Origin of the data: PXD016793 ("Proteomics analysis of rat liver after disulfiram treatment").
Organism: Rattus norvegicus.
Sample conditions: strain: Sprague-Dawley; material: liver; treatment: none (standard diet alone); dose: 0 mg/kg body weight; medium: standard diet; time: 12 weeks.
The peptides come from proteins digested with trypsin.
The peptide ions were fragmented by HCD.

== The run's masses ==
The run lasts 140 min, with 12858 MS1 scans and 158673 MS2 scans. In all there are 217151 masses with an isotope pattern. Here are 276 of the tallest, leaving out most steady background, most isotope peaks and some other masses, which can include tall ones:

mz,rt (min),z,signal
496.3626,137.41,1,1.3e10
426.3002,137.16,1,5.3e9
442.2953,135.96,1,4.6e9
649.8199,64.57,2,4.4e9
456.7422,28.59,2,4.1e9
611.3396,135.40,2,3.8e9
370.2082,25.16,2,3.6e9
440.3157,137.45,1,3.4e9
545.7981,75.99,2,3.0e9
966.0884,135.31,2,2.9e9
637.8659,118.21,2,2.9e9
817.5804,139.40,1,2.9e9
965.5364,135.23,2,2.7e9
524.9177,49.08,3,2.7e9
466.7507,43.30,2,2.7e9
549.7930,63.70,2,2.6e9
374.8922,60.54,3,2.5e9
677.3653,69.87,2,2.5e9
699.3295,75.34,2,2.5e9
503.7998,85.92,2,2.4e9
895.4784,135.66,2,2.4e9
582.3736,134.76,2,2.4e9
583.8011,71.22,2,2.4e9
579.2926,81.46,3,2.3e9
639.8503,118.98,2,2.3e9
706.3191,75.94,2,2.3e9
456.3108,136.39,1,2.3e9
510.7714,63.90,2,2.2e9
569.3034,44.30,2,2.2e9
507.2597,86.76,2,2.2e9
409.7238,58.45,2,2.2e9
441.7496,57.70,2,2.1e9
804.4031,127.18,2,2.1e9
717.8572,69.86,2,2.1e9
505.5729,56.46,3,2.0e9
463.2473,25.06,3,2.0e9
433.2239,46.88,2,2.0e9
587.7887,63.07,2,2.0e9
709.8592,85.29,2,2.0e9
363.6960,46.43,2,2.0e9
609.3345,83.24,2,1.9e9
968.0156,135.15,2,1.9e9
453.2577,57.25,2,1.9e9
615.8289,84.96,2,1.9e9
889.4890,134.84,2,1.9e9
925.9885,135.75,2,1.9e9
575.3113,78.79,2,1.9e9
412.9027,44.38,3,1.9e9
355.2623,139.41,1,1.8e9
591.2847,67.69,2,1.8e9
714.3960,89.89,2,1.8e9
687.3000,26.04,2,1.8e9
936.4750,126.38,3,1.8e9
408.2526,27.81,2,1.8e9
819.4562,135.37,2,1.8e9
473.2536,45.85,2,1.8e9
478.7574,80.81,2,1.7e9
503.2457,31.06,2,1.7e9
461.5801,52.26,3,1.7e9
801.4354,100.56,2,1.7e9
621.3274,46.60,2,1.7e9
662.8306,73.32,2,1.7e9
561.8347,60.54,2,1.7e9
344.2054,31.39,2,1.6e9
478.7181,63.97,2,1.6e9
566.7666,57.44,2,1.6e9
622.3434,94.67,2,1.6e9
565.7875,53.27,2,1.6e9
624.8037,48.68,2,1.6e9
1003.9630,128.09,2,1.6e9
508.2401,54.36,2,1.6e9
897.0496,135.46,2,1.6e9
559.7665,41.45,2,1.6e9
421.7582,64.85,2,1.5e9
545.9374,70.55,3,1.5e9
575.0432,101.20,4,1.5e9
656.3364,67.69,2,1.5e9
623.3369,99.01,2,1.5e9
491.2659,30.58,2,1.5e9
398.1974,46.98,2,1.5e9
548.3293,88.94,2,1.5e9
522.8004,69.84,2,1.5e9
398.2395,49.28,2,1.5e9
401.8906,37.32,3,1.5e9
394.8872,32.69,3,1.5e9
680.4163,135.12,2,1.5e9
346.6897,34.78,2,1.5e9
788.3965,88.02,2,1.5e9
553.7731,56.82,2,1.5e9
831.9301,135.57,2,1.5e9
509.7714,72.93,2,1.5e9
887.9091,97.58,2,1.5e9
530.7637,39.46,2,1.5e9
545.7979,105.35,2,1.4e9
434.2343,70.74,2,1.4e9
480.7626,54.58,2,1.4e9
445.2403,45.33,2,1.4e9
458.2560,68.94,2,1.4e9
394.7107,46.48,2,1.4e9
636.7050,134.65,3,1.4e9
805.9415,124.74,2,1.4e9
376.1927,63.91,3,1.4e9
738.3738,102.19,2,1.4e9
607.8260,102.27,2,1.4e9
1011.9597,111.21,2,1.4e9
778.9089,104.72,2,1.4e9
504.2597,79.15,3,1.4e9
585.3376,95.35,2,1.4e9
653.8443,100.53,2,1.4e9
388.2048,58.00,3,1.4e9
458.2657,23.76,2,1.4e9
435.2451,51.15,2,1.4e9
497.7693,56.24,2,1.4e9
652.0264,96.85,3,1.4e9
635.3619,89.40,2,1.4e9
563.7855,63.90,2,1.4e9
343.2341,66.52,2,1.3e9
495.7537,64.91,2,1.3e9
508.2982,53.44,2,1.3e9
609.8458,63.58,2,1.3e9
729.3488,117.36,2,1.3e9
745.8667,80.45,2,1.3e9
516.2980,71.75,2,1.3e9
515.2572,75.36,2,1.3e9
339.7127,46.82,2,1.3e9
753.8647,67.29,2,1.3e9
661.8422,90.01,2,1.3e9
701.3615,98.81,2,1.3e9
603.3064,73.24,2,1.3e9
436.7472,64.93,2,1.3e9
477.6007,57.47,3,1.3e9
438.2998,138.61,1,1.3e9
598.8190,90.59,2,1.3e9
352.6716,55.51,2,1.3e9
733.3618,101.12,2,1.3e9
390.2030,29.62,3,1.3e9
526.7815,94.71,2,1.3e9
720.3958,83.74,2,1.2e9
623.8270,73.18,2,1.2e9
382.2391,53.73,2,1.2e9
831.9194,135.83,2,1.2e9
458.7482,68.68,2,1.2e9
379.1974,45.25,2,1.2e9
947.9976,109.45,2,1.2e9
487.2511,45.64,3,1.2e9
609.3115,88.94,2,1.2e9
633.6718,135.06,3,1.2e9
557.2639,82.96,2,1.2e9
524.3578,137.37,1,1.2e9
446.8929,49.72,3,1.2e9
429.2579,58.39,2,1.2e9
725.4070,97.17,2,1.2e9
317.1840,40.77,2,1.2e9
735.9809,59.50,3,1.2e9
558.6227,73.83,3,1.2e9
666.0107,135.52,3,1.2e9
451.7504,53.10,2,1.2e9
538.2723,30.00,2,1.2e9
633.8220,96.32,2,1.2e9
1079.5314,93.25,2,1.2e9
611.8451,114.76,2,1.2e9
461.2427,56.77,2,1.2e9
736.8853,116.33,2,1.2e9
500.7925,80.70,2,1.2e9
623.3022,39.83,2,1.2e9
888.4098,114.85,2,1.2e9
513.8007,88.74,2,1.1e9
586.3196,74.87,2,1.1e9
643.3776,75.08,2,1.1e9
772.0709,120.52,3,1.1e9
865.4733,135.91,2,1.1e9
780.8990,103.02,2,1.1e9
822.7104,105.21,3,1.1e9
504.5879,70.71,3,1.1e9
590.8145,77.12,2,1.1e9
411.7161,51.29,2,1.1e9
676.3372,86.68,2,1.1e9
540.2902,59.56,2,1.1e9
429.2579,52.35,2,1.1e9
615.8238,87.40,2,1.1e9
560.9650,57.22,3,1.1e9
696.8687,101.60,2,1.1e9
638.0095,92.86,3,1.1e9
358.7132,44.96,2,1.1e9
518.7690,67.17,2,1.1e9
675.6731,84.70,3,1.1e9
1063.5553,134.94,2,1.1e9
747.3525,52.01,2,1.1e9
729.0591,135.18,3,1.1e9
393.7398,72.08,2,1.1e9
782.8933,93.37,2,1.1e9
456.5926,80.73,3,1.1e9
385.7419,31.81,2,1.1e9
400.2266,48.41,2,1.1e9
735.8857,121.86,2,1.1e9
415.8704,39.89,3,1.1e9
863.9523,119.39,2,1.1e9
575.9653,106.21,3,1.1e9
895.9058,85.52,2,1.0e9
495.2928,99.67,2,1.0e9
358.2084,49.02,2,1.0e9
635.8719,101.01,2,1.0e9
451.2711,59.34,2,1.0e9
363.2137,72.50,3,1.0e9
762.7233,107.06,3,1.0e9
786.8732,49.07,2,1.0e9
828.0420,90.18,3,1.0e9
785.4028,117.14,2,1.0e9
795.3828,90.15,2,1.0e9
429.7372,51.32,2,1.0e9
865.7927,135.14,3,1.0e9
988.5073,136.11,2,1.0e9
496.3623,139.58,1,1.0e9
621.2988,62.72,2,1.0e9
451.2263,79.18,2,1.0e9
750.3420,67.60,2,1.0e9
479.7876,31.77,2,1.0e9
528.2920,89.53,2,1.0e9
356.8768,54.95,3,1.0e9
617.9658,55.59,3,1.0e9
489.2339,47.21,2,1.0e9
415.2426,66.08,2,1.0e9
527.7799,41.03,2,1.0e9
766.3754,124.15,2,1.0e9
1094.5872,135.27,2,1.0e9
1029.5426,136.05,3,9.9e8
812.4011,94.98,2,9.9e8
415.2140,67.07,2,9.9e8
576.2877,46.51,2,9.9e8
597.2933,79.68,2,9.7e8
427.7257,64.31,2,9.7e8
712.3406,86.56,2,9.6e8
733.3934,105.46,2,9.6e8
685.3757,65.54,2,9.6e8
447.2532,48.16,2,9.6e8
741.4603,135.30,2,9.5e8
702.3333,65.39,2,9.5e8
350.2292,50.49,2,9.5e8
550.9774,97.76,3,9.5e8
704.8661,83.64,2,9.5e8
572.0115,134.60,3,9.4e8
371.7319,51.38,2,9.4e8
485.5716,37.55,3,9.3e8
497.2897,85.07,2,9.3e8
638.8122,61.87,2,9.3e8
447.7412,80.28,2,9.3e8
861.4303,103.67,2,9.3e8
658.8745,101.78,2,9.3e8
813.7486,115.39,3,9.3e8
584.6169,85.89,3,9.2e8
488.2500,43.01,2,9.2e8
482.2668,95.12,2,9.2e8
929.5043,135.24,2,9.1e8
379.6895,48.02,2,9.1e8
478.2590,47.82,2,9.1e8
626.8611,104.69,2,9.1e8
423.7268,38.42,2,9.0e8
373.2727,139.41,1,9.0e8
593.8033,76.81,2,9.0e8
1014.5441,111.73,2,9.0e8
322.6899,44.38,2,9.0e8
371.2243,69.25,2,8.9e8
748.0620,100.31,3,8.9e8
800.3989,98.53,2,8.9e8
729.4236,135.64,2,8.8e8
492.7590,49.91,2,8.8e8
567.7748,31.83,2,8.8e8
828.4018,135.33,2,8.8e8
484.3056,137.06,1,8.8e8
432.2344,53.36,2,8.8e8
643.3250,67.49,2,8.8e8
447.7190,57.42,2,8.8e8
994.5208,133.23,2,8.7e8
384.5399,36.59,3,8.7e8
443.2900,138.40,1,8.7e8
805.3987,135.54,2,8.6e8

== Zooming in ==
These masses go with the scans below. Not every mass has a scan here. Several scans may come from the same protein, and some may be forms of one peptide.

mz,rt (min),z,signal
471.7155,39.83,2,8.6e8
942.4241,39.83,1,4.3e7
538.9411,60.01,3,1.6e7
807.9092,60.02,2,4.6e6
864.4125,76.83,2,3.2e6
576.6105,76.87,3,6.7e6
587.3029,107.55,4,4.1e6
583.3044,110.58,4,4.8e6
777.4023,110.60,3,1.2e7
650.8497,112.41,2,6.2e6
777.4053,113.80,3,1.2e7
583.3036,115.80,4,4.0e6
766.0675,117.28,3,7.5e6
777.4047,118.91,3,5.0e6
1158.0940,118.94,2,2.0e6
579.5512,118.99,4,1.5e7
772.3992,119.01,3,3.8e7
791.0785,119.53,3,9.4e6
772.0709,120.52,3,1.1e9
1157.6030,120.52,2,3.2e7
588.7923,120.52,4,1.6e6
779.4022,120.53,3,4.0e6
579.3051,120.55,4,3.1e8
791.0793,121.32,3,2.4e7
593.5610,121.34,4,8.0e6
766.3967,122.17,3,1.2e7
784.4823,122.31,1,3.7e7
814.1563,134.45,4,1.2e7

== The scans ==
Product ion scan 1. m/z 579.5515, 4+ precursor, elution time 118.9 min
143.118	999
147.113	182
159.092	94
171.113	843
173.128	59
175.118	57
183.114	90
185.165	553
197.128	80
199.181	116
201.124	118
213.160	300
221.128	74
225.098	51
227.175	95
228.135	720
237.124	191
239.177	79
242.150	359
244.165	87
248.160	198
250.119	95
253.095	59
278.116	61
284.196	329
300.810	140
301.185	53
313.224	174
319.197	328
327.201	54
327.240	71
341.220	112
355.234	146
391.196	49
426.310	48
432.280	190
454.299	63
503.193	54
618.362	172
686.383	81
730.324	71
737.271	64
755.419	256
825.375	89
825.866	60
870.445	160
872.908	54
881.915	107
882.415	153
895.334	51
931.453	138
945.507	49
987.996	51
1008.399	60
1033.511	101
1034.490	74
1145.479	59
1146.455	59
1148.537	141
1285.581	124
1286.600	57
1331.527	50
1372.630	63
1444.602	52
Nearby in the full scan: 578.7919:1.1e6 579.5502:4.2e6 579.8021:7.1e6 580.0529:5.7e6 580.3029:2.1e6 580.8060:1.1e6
Rank 1: VAGLLVLNYSHDYN[Deamidated]HWLATK (prob. 99%)
Annotated peaks: 143.118 = a2, 171.113 = b2, 228.135 = b3, 185.165 = int(LV-CO), 242.150 = int(AGL), 284.196 = int(GLL), 319.197 = y3, 213.160 = int(LV), 755.419 = y6, 248.160 = y2, 432.280 = y4, 147.113 = y1, 313.224 = a4, 618.362 = y5, 870.445 = y7, 882.415 = y14++ M+1, 355.234 = int(AGLL), 1148.537 = y9, 931.453 = y15++, 1285.581 = y10, 199.181 = int(LL-CO), 341.220 = b4, 881.915 = y14++, 1033.511 = y8, 227.175 = int(LL), 250.119 = int(NY-CO), 159.092 = imm. W, 825.375 = y13++, 454.299 = b5, 1372.630 = y11, 278.116 = int(NY), 253.095 = int(HD), 872.908 = y14-H2O++, 327.201 = int(VLN), 301.185 = y3-H2O, 225.098 = int(SH), 987.996 = y16++, 391.196 = int(LNY), 426.310 = a5

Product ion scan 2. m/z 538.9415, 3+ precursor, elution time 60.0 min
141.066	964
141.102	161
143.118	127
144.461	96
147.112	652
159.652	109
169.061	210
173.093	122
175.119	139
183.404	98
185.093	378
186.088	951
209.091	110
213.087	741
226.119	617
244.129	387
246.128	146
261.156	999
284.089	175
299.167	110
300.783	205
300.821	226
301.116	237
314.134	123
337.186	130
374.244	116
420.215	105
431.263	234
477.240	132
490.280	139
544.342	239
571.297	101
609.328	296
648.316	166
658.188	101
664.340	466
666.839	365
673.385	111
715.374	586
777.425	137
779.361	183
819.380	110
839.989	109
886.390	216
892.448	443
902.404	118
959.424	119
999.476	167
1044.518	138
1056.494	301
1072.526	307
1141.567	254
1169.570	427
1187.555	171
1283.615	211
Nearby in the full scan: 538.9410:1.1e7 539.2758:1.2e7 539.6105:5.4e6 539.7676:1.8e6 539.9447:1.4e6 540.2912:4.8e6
Rank 1: GGAPDTTARDELGLNK (prob. 99%)
Annotated peaks: 261.156 = y2, 186.088 = b3, 147.112 = y1, 226.119 = int(GAP), 715.374 = y13++, 244.129 = y2-NH3, 666.839 = y12++, 609.328 = y11++, 544.342 = y5, 431.263 = y4, 314.134 = int(PDT), 374.244 = y3, 673.385 = y6

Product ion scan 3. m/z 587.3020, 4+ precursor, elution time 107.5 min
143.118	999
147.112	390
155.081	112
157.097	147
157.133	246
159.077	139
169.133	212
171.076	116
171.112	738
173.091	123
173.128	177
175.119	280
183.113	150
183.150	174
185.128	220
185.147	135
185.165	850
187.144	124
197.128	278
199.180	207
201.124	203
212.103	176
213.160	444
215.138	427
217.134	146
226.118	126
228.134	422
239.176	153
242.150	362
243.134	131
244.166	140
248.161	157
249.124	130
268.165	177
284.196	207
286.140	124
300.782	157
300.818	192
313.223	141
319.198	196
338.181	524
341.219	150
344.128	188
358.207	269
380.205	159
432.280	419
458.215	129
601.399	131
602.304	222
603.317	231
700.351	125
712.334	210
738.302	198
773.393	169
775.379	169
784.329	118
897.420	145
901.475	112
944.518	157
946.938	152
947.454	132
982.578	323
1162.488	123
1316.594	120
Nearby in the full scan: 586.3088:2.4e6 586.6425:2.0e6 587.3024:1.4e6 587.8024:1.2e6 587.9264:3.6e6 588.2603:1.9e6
Relative to scan 1, this peptide measures about 31.00 Da heavier. Shared peaks include that scan's b2, b3, b4, y1, y2, y3 and y4. Moved by the same mass, divided by the ion's charge: scan 1's y10 to 1316.594, y14++ to 897.420, y15++ to 946.938.
Rank 1: VAGLLVLNYSHDYNHW[Dioxidation]LATK (prob. 75%)
Annotated peaks: 143.118 = a2, 171.112 = b2, 228.134 = b3, 432.280 = y4, 147.112 = y1, 242.150 = int(AGL), 284.196 = int(GLL), 319.198 = y3, 248.161 = y2, 946.938 = y15++, 341.219 = b4, 897.420 = y14++, 313.223 = a4, 700.351 = b18+++, 1316.594 = y10

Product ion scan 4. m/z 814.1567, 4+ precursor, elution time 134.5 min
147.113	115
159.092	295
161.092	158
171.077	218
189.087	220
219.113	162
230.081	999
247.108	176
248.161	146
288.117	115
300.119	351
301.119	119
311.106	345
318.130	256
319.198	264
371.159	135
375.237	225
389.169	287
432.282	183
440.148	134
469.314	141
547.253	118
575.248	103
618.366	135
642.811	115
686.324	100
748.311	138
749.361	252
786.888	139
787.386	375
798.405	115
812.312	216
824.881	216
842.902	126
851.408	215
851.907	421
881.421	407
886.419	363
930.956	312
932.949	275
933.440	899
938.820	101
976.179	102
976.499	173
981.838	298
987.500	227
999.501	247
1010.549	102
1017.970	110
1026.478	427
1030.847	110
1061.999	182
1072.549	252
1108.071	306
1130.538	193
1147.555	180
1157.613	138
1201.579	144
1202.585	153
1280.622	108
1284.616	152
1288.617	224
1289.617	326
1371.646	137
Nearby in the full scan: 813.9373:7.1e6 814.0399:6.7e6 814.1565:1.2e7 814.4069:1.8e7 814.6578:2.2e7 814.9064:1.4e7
Against scan 1, this peptide measures about 938.42 Da heavier. Shared peaks include that scan's y1, y2, y3, y4 and y5.
Rank 1: YM[Oxidation]ESDGIKVAGLLVLNYSHDYNHWLATK (prob. 99%)
Annotated peaks: 881.421 = y14++, 311.106 = b2, 930.956 = y15++, 1108.071 = y19++, 981.838 = y26+++, 159.092 = imm. W, 319.198 = y3, 1072.549 = y18++, 987.500 = y16++, 812.312 = b7, 824.881 = y13++, 1130.538 = y9-NH3, 432.282 = y4, 1147.555 = y9, 247.108 = b2-CH4SO, 976.499 = b18-H2O++, 1284.616 = y10, 248.161 = y2, 748.311 = b7-CH4SO, 1157.613 = y20++, 1371.646 = y11, 618.366 = y5, 440.148 = b3, 547.253 = b10-NH3++, 642.811 = y10++, 147.113 = y1, 1030.847 = y27+++, 1280.622 = b12, 938.820 = y25+++, 686.324 = y11++
Further peaks fit a co-eluting peptide: TSEAWYEGNLSAMLHC[Carbamidomethyl]VDLSR (3+, m/z 813.71): 189.087 = b2, 318.130 = b3, 375.237 = y3, 389.169 = b4, 575.248 = b5, 749.361 = y6, 886.419 = y7, 999.501 = y8, 1201.579 = y10, 1288.617 = y11

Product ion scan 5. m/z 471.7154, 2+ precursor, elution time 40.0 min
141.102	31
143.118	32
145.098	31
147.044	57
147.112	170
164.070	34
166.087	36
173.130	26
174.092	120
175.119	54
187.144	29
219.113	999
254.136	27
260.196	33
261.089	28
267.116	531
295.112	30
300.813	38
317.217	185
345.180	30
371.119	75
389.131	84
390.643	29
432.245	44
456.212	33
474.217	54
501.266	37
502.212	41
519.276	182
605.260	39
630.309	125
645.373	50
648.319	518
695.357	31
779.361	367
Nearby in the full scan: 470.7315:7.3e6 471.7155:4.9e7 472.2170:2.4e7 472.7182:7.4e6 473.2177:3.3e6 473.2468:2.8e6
Rank 1: YMESDGIK (prob. 99%)
Annotated peaks: 267.116 = a2, 648.319 = y6, 779.361 = y7, 317.217 = y3, 519.276 = y5, 147.112 = y1, 630.309 = y6-H2O, 389.131 = int(ESDG), 432.245 = y4, 501.266 = y5-H2O, 260.196 = y2, 295.112 = b2, 261.089 = int(ME)

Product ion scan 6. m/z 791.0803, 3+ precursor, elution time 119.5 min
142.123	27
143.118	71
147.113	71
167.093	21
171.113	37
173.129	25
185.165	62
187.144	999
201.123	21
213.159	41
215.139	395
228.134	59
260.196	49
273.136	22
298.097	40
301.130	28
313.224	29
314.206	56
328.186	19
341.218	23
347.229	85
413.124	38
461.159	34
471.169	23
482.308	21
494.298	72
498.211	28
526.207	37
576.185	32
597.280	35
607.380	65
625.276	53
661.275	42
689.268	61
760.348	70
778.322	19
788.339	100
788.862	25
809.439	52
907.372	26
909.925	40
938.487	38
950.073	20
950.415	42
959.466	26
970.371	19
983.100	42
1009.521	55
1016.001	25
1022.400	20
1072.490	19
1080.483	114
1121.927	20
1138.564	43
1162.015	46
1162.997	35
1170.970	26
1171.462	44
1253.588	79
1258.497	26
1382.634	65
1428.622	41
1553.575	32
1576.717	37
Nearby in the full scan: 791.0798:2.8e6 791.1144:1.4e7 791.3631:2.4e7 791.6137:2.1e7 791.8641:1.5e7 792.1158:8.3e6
Rank 1: VAGLLVLNYSHDYNH[Carbamidomethyl]WLATK (prob. 20%); else VAGLLVLNYSH[Carbamidomethyl]DYNHWLATK (prob. 20%)
Annotated peaks, taking the likeliest candidate: 143.118 = a2, 147.113 = y1, 228.134 = b3, 909.925 = y14++, 171.113 = b2, 313.224 = a4, 959.466 = y15++, 1016.001 = y16++, 341.218 = b4

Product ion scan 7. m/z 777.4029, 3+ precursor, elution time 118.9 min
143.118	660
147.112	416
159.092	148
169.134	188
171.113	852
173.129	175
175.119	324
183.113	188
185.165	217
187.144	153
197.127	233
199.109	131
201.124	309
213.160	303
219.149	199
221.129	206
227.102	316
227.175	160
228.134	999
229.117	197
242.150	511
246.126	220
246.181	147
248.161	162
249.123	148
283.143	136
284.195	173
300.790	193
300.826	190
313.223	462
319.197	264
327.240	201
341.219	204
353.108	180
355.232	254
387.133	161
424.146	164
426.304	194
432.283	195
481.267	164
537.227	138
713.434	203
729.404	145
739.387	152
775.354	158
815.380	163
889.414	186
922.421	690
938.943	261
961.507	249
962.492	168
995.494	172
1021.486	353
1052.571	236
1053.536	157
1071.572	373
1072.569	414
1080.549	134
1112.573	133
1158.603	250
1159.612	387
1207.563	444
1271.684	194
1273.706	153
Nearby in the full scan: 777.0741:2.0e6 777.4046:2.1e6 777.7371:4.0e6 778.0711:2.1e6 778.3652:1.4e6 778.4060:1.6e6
Rank 1: VAGLLVLNYSHDYNHW[Oxidation]LATK (prob. 30%)
Annotated peaks: 228.134 = b3, 171.113 = b2, 143.118 = a2, 242.150 = int(AGL), 313.223 = a4, 147.112 = y1, 319.197 = y3, 938.943 = y15++, 355.232 = int(AGLL), 341.219 = b4, 432.283 = y4, 889.414 = y14++, 284.195 = int(GLL), 995.494 = y16++, 248.161 = y2, 159.092 = imm. W, 1080.549 = y18++

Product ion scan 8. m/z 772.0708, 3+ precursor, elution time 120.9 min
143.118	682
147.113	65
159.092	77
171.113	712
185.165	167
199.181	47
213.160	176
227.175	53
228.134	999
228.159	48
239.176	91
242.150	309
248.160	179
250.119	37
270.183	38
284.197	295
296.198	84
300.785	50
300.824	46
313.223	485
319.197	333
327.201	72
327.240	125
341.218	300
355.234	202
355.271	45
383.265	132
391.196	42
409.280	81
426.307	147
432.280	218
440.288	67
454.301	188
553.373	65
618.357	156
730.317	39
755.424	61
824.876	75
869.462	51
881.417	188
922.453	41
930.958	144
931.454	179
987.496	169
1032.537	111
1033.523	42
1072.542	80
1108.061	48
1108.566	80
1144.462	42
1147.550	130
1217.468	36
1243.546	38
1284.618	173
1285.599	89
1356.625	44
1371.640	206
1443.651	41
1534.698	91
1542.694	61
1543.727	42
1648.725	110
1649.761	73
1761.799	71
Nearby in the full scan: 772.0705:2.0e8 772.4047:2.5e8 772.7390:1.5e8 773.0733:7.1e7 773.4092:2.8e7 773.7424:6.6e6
Compared with scan 1, the neutral mass is about 0.99 Da lighter. The peaks in common include scan 1's b4, b5, y1, y2, y3, y4, y5 and y6. Moved by the same mass: scan 1's y7 to 869.462, y8 to 1032.537, y9 to 1147.550, y10 to 1284.618, y11 to 1371.640.
Rank 1: VAGLLVLNYSHDYNHWLATK (prob. 99%)
Annotated peaks: 228.134 = b3, 171.113 = b2, 143.118 = a2, 313.223 = a4, 319.197 = y3, 242.150 = int(AGL), 341.218 = b4, 284.197 = int(GLL), 432.280 = y4, 1371.640 = y11, 355.234 = int(AGLL), 454.301 = b5, 881.417 = y14++, 248.160 = y2, 931.454 = y15++ M+1, 213.160 = int(LV), 1284.618 = y10, 987.496 = y16++, 185.165 = int(LV-CO), 618.357 = y5, 426.307 = a5, 930.958 = y15++, 383.265 = int(GLLV), 1147.550 = y9, 1032.537 = y8, 1648.725 = y13, 1534.698 = y12, 1108.566 = y19++ M+1, 1072.542 = y18++, 159.092 = imm. W, 824.876 = y13++, 327.201 = int(VLN), 440.288 = int(LVLN), 553.373 = b6, 147.113 = y1, 755.424 = y6, 227.175 = int(LL), 869.462 = y7, 1108.061 = y19++, 199.181 = int(LL-CO), 391.196 = int(LNY), 922.453 = y15-NH3++

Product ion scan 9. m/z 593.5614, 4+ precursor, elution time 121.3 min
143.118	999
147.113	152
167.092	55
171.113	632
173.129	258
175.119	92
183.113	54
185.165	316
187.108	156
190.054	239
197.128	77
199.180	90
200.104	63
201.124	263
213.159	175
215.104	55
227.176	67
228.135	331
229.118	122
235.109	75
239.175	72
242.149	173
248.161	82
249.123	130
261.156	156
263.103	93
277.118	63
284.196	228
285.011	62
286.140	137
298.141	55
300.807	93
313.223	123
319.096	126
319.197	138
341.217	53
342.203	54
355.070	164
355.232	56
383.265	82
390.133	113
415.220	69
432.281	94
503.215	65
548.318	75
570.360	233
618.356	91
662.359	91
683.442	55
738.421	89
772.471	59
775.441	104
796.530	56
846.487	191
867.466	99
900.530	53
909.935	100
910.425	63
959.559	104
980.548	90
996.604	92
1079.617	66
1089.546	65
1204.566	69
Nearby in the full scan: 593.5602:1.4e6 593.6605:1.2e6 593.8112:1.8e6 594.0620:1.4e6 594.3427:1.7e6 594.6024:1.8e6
Against scan 8, this peptide measures about 57.03 Da heavier. Shared peaks include scan 8's b2, b3, b4, y1, y2, y3, y4 and y5. Moved by the same mass, divided by the ion's charge: that scan's y8 to 1089.546, y9 to 1204.566, y14++ to 909.935.
Rank 1: VAGLLVLNYSHDYNH[Carbamidomethyl]WLATK (prob. 70%)
Annotated peaks: 143.118 = a2, 171.113 = b2, 228.135 = b3, 284.196 = int(GLL), 242.149 = int(AGL), 147.113 = y1, 319.197 = y3, 313.223 = a4, 909.935 = y14++, 432.281 = y4, 618.356 = y5, 248.161 = y2, 383.265 = int(GLLV), 1204.566 = y9, 1089.546 = y8, 355.232 = int(AGLL), 341.217 = b4

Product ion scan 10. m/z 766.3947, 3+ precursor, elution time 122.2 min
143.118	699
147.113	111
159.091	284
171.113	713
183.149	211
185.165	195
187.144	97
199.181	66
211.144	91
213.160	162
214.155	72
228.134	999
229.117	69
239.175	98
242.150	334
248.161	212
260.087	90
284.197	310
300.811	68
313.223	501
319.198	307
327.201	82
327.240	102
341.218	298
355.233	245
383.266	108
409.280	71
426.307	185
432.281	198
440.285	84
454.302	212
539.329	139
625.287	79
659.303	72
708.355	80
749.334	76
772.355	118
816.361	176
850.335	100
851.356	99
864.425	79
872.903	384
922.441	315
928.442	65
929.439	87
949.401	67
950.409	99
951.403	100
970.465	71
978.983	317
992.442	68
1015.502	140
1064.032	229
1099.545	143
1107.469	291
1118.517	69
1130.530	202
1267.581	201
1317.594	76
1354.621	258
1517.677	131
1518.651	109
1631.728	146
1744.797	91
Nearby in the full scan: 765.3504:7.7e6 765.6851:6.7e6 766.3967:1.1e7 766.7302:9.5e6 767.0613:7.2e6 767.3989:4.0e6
Compared with scan 8, this peptide measures about 17.03 Da lighter. Recurring here: that scan's b2, b3, b4, b5, y1, y2, y3 and y4. Shifted by that mass: that scan's y8 to 1015.502, y9 to 1130.530, y10 to 1267.581, y11 to 1354.621, y12 to 1517.677.
Rank 1: VAGLLVLNYSHDYN[Ammonia-loss]HWLATK (prob. 70%)
Annotated peaks: 228.134 = b3, 171.113 = b2, 143.118 = a2, 313.223 = a4, 872.903 = y14++, 242.150 = int(AGL), 978.983 = y16++, 922.441 = y15++, 284.197 = int(GLL), 319.198 = y3, 341.218 = b4, 159.091 = imm. W, 1354.621 = y11, 355.233 = int(AGLL), 1064.032 = y18++, 454.302 = b5, 248.161 = y2, 1130.530 = y9, 1267.581 = y10, 432.281 = y4, 185.165 = int(LV-CO), 426.307 = a5, 816.361 = y13++, 213.160 = int(LV), 1631.728 = y13, 1099.545 = y19++, 1015.502 = y8, 1517.677 = y12, 147.113 = y1, 383.266 = int(GLLV), 1744.797 = y14, 440.285 = int(LVLN), 327.201 = int(VLN), 625.287 = y10-H2O++, 970.465 = y16-NH3++

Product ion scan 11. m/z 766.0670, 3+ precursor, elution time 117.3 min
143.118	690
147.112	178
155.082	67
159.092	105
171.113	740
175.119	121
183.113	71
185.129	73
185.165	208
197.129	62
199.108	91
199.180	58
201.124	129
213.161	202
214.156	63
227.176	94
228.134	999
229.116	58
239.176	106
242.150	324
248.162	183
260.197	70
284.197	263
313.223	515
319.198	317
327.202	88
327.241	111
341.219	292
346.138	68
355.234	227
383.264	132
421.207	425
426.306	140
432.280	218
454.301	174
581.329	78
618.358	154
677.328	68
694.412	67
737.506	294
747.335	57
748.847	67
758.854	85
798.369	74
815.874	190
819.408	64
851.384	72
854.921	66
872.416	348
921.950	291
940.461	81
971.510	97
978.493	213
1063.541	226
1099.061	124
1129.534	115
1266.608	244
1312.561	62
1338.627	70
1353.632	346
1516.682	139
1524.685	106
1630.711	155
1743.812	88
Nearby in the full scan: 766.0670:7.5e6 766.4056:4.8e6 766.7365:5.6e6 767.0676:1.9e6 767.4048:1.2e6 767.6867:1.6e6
Compared with scan 8, this peptide measures about 18.01 Da lighter. The peaks in common include that scan's b3, b4, b5, y1, y2, y3, y4 and y5. Shifted by that mass, divided by the ion's charge: that scan's y9 to 1129.534, y10 to 1266.608, y11 to 1353.632, y12 to 1516.682, y13++ to 815.874.
Rank 1: VAGLLVLNYSHD[Dehydrated]YNHWLATK (prob. 85%)
Annotated peaks: 228.134 = b3, 171.113 = b2, 143.118 = a2, 313.223 = a4, 872.416 = y14++, 1353.632 = y11, 242.150 = int(AGL), 319.198 = y3, 341.219 = b4, 921.950 = y15++, 284.197 = int(GLL), 1266.608 = y10, 355.234 = int(AGLL), 1063.541 = y18++, 432.280 = y4, 978.493 = y16++, 185.165 = int(LV-CO), 213.161 = int(LV), 815.874 = y13++, 248.162 = y2, 147.112 = y1, 454.301 = b5, 618.358 = y5, 426.306 = a5, 1516.682 = y12, 383.264 = int(GLLV), 1099.061 = y19++, 1129.534 = y9, 159.092 = imm. W, 227.176 = int(LL), 327.202 = int(VLN), 1743.812 = y14, 758.854 = y12++, 185.129 = int(LA), 677.328 = y11++, 199.180 = int(LL-CO)

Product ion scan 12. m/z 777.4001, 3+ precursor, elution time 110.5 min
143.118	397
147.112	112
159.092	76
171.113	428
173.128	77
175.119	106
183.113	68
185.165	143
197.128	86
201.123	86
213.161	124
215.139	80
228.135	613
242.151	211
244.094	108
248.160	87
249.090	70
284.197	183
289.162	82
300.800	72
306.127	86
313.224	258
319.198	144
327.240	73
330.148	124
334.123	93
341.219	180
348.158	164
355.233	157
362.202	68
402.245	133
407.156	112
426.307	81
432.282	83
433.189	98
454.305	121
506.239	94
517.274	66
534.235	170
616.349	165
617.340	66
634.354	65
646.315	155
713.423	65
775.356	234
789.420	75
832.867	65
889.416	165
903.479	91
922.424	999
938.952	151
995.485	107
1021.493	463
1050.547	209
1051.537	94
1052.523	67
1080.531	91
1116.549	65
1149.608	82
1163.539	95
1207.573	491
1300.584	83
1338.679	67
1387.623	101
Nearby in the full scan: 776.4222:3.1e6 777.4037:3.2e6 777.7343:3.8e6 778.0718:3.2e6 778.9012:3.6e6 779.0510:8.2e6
Relative to scan 8, this peptide measures about 15.99 Da heavier. Shared peaks include scan 8's b2, b3, b4, b5, y1, y2, y3 and y4. Moved by the same mass, divided by the ion's charge: scan 8's y5 to 634.354, y9 to 1163.539, y10 to 1300.584, y11 to 1387.623, y13++ to 832.867.
Rank 1: VAGLLVLNYSHDYNHW[Oxidation]LATK (prob. 90%)
Annotated peaks: 228.135 = b3, 171.113 = b2, 143.118 = a2, 313.224 = a4, 242.151 = int(AGL), 284.197 = int(GLL), 341.219 = b4, 889.416 = y14++, 616.349 = y5-H2O, 355.233 = int(AGLL), 938.952 = y15++, 319.198 = y3, 454.305 = b5, 147.112 = y1, 995.485 = y16++, 1387.623 = y11, 1163.539 = y9, 1080.531 = y18++, 248.160 = y2, 432.282 = y4, 1300.584 = y10, 426.307 = a5, 159.092 = imm. W, 617.340 = y5-NH3, 634.354 = y5, 832.867 = y13++

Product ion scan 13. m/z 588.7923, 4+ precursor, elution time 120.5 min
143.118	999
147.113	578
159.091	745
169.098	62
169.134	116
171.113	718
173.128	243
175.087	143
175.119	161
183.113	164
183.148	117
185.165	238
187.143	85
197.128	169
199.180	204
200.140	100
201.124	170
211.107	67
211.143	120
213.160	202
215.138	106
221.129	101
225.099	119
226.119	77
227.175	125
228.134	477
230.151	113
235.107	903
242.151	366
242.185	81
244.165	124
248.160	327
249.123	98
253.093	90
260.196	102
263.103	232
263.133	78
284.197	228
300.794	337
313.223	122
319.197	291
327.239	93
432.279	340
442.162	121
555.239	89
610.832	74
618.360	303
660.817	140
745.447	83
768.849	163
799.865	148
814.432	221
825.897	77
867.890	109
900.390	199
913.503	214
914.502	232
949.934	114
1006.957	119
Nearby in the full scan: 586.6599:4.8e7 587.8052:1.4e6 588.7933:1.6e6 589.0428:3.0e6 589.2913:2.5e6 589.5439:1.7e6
Compared with scan 8, this peptide measures about 37.95 Da heavier. Shared peaks include that scan's b2, b3, y1, y2, y3, y4 and y5. Shifted by that mass, divided by the ion's charge: scan 8's y14++ to 900.390, y15++ to 949.934.
Rank 1: VAGLLVLNYSHDYNHWLATK and a calcium ion in place of two protons (+37.947 Da), position not fixed by the fragments (prob. 90%)
Annotated peaks: 143.118 = a2, 159.091 = imm. W, 171.113 = b2, 147.113 = y1, 228.134 = b3, 242.151 = int(AGL), 432.279 = y4, 248.160 = y2, 618.360 = y5, 319.197 = y3, 185.165 = int(LV-CO), 284.197 = int(GLL), 199.180 = int(LL-CO), 213.160 = int(LV), 900.390 = y14++, 660.817 = b12++, 227.175 = int(LL), 225.099 = int(SH), 949.934 = y15++, 230.151 = y2-H2O, 867.890 = b15++, 200.140 = a3

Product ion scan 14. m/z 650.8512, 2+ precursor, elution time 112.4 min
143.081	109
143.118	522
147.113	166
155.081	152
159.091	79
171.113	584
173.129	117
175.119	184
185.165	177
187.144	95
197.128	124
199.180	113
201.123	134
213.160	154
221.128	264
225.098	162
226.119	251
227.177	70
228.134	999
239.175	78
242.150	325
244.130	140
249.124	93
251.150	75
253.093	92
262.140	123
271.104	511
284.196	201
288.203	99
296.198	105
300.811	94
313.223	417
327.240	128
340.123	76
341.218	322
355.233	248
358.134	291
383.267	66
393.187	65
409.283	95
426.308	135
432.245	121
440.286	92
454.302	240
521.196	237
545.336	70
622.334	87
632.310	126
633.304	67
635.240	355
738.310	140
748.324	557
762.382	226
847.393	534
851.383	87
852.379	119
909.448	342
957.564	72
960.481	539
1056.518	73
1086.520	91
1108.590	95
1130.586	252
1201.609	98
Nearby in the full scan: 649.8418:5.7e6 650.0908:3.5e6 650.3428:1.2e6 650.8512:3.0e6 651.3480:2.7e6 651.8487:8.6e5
Against scan 8, the neutral mass is about 1013.50 Da lighter. Recurring here: scan 8's b2, b3, b4 and b5. Shifted by that mass: scan 8's y11 to 358.134 (y3 here), y12 to 521.196 (y4 here).
Rank 1: VAGLLVLNYSHD (prob. 99%)
Annotated peaks: 228.134 = b3, 171.113 = b2, 748.324 = y6, 960.481 = y8, 847.393 = y7, 143.118 = a2, 271.104 = y2, 313.223 = a4, 635.240 = y5, 242.150 = int(AGL), 341.218 = b4, 358.134 = y3, 1130.586 = y10, 355.233 = int(AGLL), 454.302 = b5, 521.196 = y4, 284.196 = int(GLL), 185.165 = int(LV-CO), 225.098 = int(SH), 213.160 = int(LV), 426.308 = a5, 199.180 = int(LL-CO), 1201.609 = y11, 440.286 = int(LVLN), 253.093 = y2-H2O, 340.123 = y3-H2O, 227.177 = int(LL), 383.267 = int(GLLV)

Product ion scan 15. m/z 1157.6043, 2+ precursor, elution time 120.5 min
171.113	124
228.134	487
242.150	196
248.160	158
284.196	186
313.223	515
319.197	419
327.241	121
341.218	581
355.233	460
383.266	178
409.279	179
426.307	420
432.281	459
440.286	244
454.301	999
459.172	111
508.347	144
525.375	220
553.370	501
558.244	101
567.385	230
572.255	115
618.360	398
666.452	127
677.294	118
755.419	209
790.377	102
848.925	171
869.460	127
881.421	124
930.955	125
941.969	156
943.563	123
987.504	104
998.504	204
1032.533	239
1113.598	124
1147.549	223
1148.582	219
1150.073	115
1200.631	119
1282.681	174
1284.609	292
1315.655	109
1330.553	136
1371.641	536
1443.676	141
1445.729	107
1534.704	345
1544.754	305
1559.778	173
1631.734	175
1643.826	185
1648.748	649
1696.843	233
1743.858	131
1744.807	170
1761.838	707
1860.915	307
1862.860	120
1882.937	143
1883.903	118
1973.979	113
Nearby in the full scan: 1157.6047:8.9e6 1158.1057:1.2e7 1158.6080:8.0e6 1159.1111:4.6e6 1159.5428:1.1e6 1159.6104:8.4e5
Same neutral mass as scan 8, at another charge and at about the same time. The peaks in common include scan 8's y9, y10, y11, y12, y13, y14++, y15++ and y16++.
Rank 1: VAGLLVLNYSHDYNHWLATK (prob. 99%)
Annotated peaks: 454.301 = b5, 1761.838 = y14, 1648.748 = y13, 341.218 = b4, 1371.641 = y11, 313.223 = a4, 553.370 = b6, 228.134 = b3, 355.233 = int(AGLL), 432.281 = y4, 426.307 = a5, 319.197 = y3, 618.360 = y5, 1534.704 = y12, 1860.915 = y15, 1284.609 = y10, 440.286 = int(LVLN), 1032.533 = y8, 1696.843 = b15, 1147.549 = y9, 525.375 = a6, 755.419 = y6, 998.504 = b17++, 242.150 = int(AGL), 284.196 = int(GLL), 383.266 = int(GLLV), 1631.734 = y13-NH3, 1282.681 = b12, 1559.778 = b14, 848.925 = b15++, 1744.807 = y14-NH3, 248.160 = y2, 941.969 = b16++, 1882.937 = b16, 666.452 = b7, 869.460 = y7, 930.955 = y15++, 881.421 = y14++, 171.113 = b2, 943.563 = b9, 1973.979 = y16, 1445.729 = b13, 987.504 = y16++
Further peaks fit a co-eluting peptide: IEDDVVVTQDSPLILSADC[Carbamidomethyl]PK (2+, m/z 1157.58): 572.255 = b5, 677.294 = y6, 790.377 = y7, 1113.598 = y10, 1200.631 = y11, 1315.655 = y12, 1544.754 = y14, 1643.826 = y15

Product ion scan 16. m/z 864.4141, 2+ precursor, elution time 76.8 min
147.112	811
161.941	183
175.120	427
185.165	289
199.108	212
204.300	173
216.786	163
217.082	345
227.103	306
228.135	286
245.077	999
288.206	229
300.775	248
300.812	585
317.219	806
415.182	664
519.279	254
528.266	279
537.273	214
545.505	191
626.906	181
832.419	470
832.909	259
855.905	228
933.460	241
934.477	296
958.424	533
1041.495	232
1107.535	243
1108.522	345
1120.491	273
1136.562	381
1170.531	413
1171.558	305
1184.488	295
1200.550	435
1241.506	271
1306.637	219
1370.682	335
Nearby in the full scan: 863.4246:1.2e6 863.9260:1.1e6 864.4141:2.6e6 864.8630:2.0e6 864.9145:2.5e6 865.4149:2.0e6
Against scan 5, the neutral mass is about 785.40 Da heavier. Recurring here: that scan's y1, y3 and y5.
Rank 1: DELGLNKYM[Oxidation]ESDGIK (prob. 99%)
Annotated peaks: 245.077 = b2, 147.112 = y1, 317.219 = y3, 415.182 = b4, 958.424 = y8, 1200.550 = y10, 1136.562 = y10-CH4SO, 217.082 = a2, 1370.682 = y12, 228.135 = int(LN), 528.266 = b5, 519.279 = y5, 933.460 = b8, 855.905 = prec-NH3++

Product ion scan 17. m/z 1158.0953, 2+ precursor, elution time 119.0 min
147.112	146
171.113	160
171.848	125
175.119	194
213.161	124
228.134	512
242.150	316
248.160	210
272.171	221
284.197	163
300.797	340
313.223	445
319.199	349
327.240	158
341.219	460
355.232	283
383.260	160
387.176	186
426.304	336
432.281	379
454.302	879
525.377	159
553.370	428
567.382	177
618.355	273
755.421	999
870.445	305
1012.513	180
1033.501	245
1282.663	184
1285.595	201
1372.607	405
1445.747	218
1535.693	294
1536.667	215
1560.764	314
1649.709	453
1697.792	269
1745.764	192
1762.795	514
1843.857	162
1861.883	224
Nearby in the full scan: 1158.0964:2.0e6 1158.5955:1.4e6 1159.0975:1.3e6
The same neutral mass as scan 1, at another charge and at about the same time. Recurring here: that scan's y3, y4, y5, y6, y7, y8, y10 and y11.
Rank 1: VAGLLVLNYSHDYN[Deamidated]HWLATK (prob. 99%)
Annotated peaks: 755.421 = y6, 454.302 = b5, 1762.795 = y14, 228.134 = b3, 341.219 = b4, 1649.709 = y13, 313.223 = a4, 553.370 = b6, 1372.607 = y11, 432.281 = y4, 319.199 = y3, 426.304 = a5, 242.150 = int(AGL), 1560.764 = b14, 870.445 = y7, 1535.693 = y12, 355.232 = int(AGLL), 618.355 = y5, 1033.501 = y8, 1861.883 = y15, 1445.747 = b13, 248.160 = y2, 1285.595 = y10, 1745.764 = y14-NH3, 1282.663 = b12, 284.197 = int(GLL), 1843.857 = y15-H2O, 171.113 = b2, 525.377 = a6, 147.112 = y1, 213.161 = int(LV)

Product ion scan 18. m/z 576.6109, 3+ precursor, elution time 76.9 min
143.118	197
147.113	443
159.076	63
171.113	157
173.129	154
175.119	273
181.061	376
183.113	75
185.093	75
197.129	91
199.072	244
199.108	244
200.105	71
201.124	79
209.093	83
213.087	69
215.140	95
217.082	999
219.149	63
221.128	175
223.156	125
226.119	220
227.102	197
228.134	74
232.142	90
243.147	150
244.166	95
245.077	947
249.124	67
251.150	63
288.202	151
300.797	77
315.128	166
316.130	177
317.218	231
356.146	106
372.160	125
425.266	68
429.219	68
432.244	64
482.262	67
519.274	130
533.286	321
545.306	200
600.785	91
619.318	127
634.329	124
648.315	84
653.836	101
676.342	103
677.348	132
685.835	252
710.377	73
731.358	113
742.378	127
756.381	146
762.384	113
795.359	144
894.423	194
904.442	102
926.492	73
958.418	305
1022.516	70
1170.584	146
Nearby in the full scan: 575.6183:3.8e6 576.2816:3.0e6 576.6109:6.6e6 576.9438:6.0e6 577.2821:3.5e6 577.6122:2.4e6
The same neutral mass as scan 16, in a different charge state and at about the same time. Recurring here: scan 16's b2, y1, y3, y5 and y8.
Rank 1: DELGLNKYM[Oxidation]ESDGIK (prob. 99%)
Annotated peaks: 217.082 = a2, 245.077 = b2, 147.113 = y1, 958.418 = y8, 685.835 = y12++, 317.218 = y3, 894.423 = y8-CH4SO, 795.359 = y7, 519.274 = y5, 742.378 = y13++, 731.358 = y7-CH4SO, 653.836 = y12-CH4SO++, 600.785 = y10++, 648.315 = y6, 710.377 = y13-CH4SO++, 1022.516 = y9-CH4SO, 432.244 = y4

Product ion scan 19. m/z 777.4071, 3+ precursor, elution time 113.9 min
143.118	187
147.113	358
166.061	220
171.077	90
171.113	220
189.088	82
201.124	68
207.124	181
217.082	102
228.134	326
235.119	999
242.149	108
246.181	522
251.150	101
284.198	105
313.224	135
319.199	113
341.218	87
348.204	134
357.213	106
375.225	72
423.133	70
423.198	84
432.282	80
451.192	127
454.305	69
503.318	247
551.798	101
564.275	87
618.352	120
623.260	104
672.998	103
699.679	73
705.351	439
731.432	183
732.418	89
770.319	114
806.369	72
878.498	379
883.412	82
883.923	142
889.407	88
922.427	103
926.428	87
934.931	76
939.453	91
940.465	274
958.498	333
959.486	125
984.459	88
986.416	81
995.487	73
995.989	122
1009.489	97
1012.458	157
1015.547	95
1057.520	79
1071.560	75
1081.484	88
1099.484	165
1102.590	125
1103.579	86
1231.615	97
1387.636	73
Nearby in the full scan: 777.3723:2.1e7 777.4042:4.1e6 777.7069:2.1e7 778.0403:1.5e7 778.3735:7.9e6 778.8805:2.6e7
Rank 1: VAGLLVLNYSHDYNHW[Oxidation]LATK (prob. 30%); else VAGLLVLNYSH[Oxidation]DYNHWLATK (prob. 20%); else VAGLLVLNYSHDYNH[Oxidation]WLATK (prob. 20%)
Annotated peaks, taking the likeliest candidate: 147.113 = y1, 228.134 = b3, 171.113 = b2, 143.118 = a2, 313.224 = a4, 995.989 = y16++ M+1, 319.199 = y3, 341.218 = b4, 432.282 = y4, 995.487 = y16++, 1387.636 = y11, 454.305 = b5

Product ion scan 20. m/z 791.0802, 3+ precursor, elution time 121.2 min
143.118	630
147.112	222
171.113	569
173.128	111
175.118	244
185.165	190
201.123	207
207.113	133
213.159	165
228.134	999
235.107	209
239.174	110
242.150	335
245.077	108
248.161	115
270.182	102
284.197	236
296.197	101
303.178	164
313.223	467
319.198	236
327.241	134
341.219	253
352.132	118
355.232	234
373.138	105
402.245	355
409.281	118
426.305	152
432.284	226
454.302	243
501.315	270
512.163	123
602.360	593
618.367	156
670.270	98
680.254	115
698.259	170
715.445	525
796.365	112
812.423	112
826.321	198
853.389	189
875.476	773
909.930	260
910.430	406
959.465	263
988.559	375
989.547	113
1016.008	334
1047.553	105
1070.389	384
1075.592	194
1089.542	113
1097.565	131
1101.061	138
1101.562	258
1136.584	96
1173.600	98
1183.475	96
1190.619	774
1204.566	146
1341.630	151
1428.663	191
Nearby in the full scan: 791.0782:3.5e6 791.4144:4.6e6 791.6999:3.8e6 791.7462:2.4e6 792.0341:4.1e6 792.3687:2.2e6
Compared with scan 15, the neutral mass is about 57.02 Da heavier. Shared peaks include scan 15's b2, b3, b4, b5, y2, y3, y4 and y5. Shifted by that mass, divided by the ion's charge: scan 15's y8 to 1089.542, y9 to 1204.566, y10 to 1341.630, y11 to 1428.663, y14++ to 909.930.
Rank 1: VAGLLVLNYSHDYNH[Carbamidomethyl]WLATK (prob. 70%)
Annotated peaks: 228.134 = b3, 143.118 = a2, 171.113 = b2, 313.223 = a4, 910.430 = y14++ M+1, 242.150 = int(AGL), 1016.008 = y16++, 959.465 = y15++, 909.930 = y14++, 1101.562 = y18++ M+1, 341.219 = b4, 454.302 = b5, 284.197 = int(GLL), 319.198 = y3, 355.232 = int(AGLL), 432.284 = y4, 147.112 = y1, 1428.663 = y11, 853.389 = y13++, 618.367 = y5, 426.305 = a5, 1341.630 = y10, 1204.566 = y9, 1101.061 = y18++, 248.161 = y2, 1089.542 = y8, 796.365 = y12++, 1136.584 = y19++

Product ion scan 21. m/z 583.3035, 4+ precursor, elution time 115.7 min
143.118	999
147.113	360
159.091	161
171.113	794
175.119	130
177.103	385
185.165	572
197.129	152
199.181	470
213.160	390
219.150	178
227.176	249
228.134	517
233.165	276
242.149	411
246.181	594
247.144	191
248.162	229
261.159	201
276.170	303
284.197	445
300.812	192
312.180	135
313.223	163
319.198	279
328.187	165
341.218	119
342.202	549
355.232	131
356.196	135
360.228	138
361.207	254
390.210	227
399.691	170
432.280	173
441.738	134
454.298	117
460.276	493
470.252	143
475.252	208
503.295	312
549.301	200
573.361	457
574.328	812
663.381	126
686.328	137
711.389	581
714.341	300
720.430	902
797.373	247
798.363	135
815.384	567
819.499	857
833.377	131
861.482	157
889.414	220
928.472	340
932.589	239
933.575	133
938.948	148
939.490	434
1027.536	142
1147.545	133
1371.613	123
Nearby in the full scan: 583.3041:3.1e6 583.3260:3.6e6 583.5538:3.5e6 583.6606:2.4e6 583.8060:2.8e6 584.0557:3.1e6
Rank 1: VAGLLVLNYSHDYNHW[Oxidation]LATK (prob. 35%); else VAGLLVLNYSH[Oxidation]DYNHWLATK (prob. 25%)
Annotated peaks, taking the likeliest candidate: 143.118 = a2, 171.113 = b2, 228.134 = b3, 284.197 = int(GLL), 242.149 = int(AGL), 147.113 = y1, 319.198 = y3, 248.162 = y2, 889.414 = y14++, 432.280 = y4, 313.223 = a4, 159.091 = imm. W, 938.948 = y15++, 355.232 = int(AGLL), 341.218 = b4, 454.298 = b5

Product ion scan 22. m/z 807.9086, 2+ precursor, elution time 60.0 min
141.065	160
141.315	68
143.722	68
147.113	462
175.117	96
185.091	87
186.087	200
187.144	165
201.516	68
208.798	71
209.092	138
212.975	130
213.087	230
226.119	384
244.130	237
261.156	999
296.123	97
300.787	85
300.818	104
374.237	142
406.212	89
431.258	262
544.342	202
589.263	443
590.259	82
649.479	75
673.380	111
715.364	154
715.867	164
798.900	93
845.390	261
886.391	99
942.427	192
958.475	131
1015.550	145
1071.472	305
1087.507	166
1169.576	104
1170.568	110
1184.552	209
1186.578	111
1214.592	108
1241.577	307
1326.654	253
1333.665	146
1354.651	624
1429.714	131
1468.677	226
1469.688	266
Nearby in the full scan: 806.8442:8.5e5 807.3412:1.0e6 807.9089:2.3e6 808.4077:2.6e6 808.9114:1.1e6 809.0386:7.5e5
The same neutral mass as scan 2, in a different charge state and at about the same time. Shared peaks include that scan's b3, y1, y2, y3, y4, y5, y6 and y13++.
Rank 1: GGAPDTTARDELGLNK (prob. 99%)
Annotated peaks: 261.156 = y2, 1354.651 = b14, 147.113 = y1, 226.119 = int(GAP), 1241.577 = b13, 1071.472 = b11, 1469.688 = b15 M+1, 431.258 = y4, 1326.654 = a14, 244.130 = y2-NH3, 213.087 = int(PD), 1468.677 = b15, 1184.552 = b12, 544.342 = y5, 186.087 = b3, 942.427 = b10, 715.867 = y13++ M+1, 715.364 = y13++, 1015.550 = y9, 374.237 = y3, 1429.714 = y13, 673.380 = y6, 798.900 = prec-H2O++, 185.091 = int(PD-CO)

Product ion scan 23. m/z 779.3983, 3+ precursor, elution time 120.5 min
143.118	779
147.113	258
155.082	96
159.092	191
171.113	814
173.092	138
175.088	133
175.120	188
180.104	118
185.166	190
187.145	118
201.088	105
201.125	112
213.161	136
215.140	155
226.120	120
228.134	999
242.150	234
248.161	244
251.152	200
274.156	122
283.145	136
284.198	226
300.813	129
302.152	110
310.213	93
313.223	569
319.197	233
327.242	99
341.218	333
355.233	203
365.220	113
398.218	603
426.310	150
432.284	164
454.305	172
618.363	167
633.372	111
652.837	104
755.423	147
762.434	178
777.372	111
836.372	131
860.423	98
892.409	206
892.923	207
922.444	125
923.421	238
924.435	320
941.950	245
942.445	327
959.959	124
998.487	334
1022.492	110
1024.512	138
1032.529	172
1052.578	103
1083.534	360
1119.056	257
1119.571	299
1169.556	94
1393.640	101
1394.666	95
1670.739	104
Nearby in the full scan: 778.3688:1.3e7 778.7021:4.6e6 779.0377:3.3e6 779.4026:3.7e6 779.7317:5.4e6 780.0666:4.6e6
Against scan 15, this peptide measures about 21.98 Da heavier. The peaks in common include scan 15's b4, b5, y2, y3, y4, y5, y6 and y8. Shifted by that mass, divided by the ion's charge: that scan's y11 to 1393.640, y13 to 1670.739, y14++ to 892.409, y15++ to 941.950, y16++ to 998.487.
Rank 1: VAGLLVLNYSHDYNHWLATK with a sodium ion in place of a proton (+21.982 Da); the site is not settled (prob. 90%)
Annotated peaks: 228.134 = b3, 171.113 = b2, 143.118 = a2, 313.223 = a4, 1083.534 = y18++, 998.487 = y16++, 341.218 = b4, 942.445 = y15++ M+1, 147.113 = y1, 1119.056 = y19++, 941.950 = y15++, 248.161 = y2, 242.150 = int(AGL), 319.197 = y3, 284.198 = int(GLL), 892.409 = y14++, 355.233 = int(AGLL), 159.092 = imm. W, 185.166 = int(LV-CO), 1032.529 = y8, 454.305 = b5, 618.363 = y5, 432.284 = y4, 426.310 = a5, 755.423 = y6, 173.092 = int(AT), 213.161 = int(LV), 1670.739 = y13, 652.837 = b12++, 1393.640 = y11, 155.082 = int(AT-H2O), 1169.556 = y9

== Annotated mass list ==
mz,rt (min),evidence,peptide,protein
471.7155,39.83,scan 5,YMESDGIK,Cps1
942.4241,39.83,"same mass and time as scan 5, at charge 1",YMESDGIK,Cps1
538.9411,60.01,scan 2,GGAPDTTARDELGLNK,Cps1
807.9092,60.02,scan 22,GGAPDTTARDELGLNK,Cps1
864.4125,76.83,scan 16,DELGLNKYM[Oxidation]ESDGIK,Cps1
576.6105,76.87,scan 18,DELGLNKYM[Oxidation]ESDGIK,Cps1
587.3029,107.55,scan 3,VAGLLVLNYSHDYNHW[Dioxidation]LATK (uncertain),"Cps1, if the peptide is right"
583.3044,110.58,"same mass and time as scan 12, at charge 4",VAGLLVLNYSHDYNHW[Oxidation]LATK,Cps1
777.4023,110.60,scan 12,VAGLLVLNYSHDYNHW[Oxidation]LATK,Cps1
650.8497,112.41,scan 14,VAGLLVLNYSHD,Cps1
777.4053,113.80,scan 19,VAGLLVLNYSHDYNHW[Oxidation]LATK (only a guess),"Cps1, if the peptide is right"
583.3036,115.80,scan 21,VAGLLVLNYSHDYNHW[Oxidation]LATK (only a guess),"Cps1, if the peptide is right"
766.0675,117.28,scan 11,VAGLLVLNYSHD[Dehydrated]YNHWLATK,Cps1
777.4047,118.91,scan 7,VAGLLVLNYSHDYNHW[Oxidation]LATK (only a guess),"Cps1, if the peptide is right"
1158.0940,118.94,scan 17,VAGLLVLNYSHDYN[Deamidated]HWLATK,Cps1
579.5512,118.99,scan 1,VAGLLVLNYSHDYN[Deamidated]HWLATK,Cps1
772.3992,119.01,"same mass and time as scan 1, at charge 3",VAGLLVLNYSHDYN[Deamidated]HWLATK,Cps1
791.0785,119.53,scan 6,VAGLLVLNYSHDYNH[Carbamidomethyl]WLATK (only a guess),"Cps1, if the peptide is right"
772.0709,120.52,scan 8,VAGLLVLNYSHDYNHWLATK,Cps1
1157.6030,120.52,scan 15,VAGLLVLNYSHDYNHWLATK,Cps1
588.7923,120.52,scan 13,"VAGLLVLNYSHDYNHWLATK and a calcium ion in place of two protons (+37.947 Da), position not fixed by the fragments",Cps1
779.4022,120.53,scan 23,"VAGLLVLNYSHDYNHWLATK plus a sodium ion in place of a proton (+21.982 Da), site not determined",Cps1
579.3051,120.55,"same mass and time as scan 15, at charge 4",VAGLLVLNYSHDYNHWLATK,Cps1
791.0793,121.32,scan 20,VAGLLVLNYSHDYNH[Carbamidomethyl]WLATK (uncertain),"Cps1, if the peptide is right"
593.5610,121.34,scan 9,VAGLLVLNYSHDYNH[Carbamidomethyl]WLATK (uncertain),"Cps1, if the peptide is right"
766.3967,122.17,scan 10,VAGLLVLNYSHDYN[Ammonia-loss]HWLATK (uncertain),"Cps1, if the peptide is right"
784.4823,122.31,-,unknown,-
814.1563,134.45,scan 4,YM[Oxidation]ESDGIKVAGLLVLNYSHDYNHWLATK,Cps1

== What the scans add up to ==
- Scans 1, 2, 4, 5, 8, 11, 12, 13, 14, 15, 16, 17, 18, 22 and 23: 6 peptides of Carbamoyl-phosphate synthase [ammonia], mitochondrial (Cps1, P07756). These scans cover residues 104-147 of its 1500 residues. Scans 3, 6, 7, 9, 10, 19, 20 and 21 may belong here too.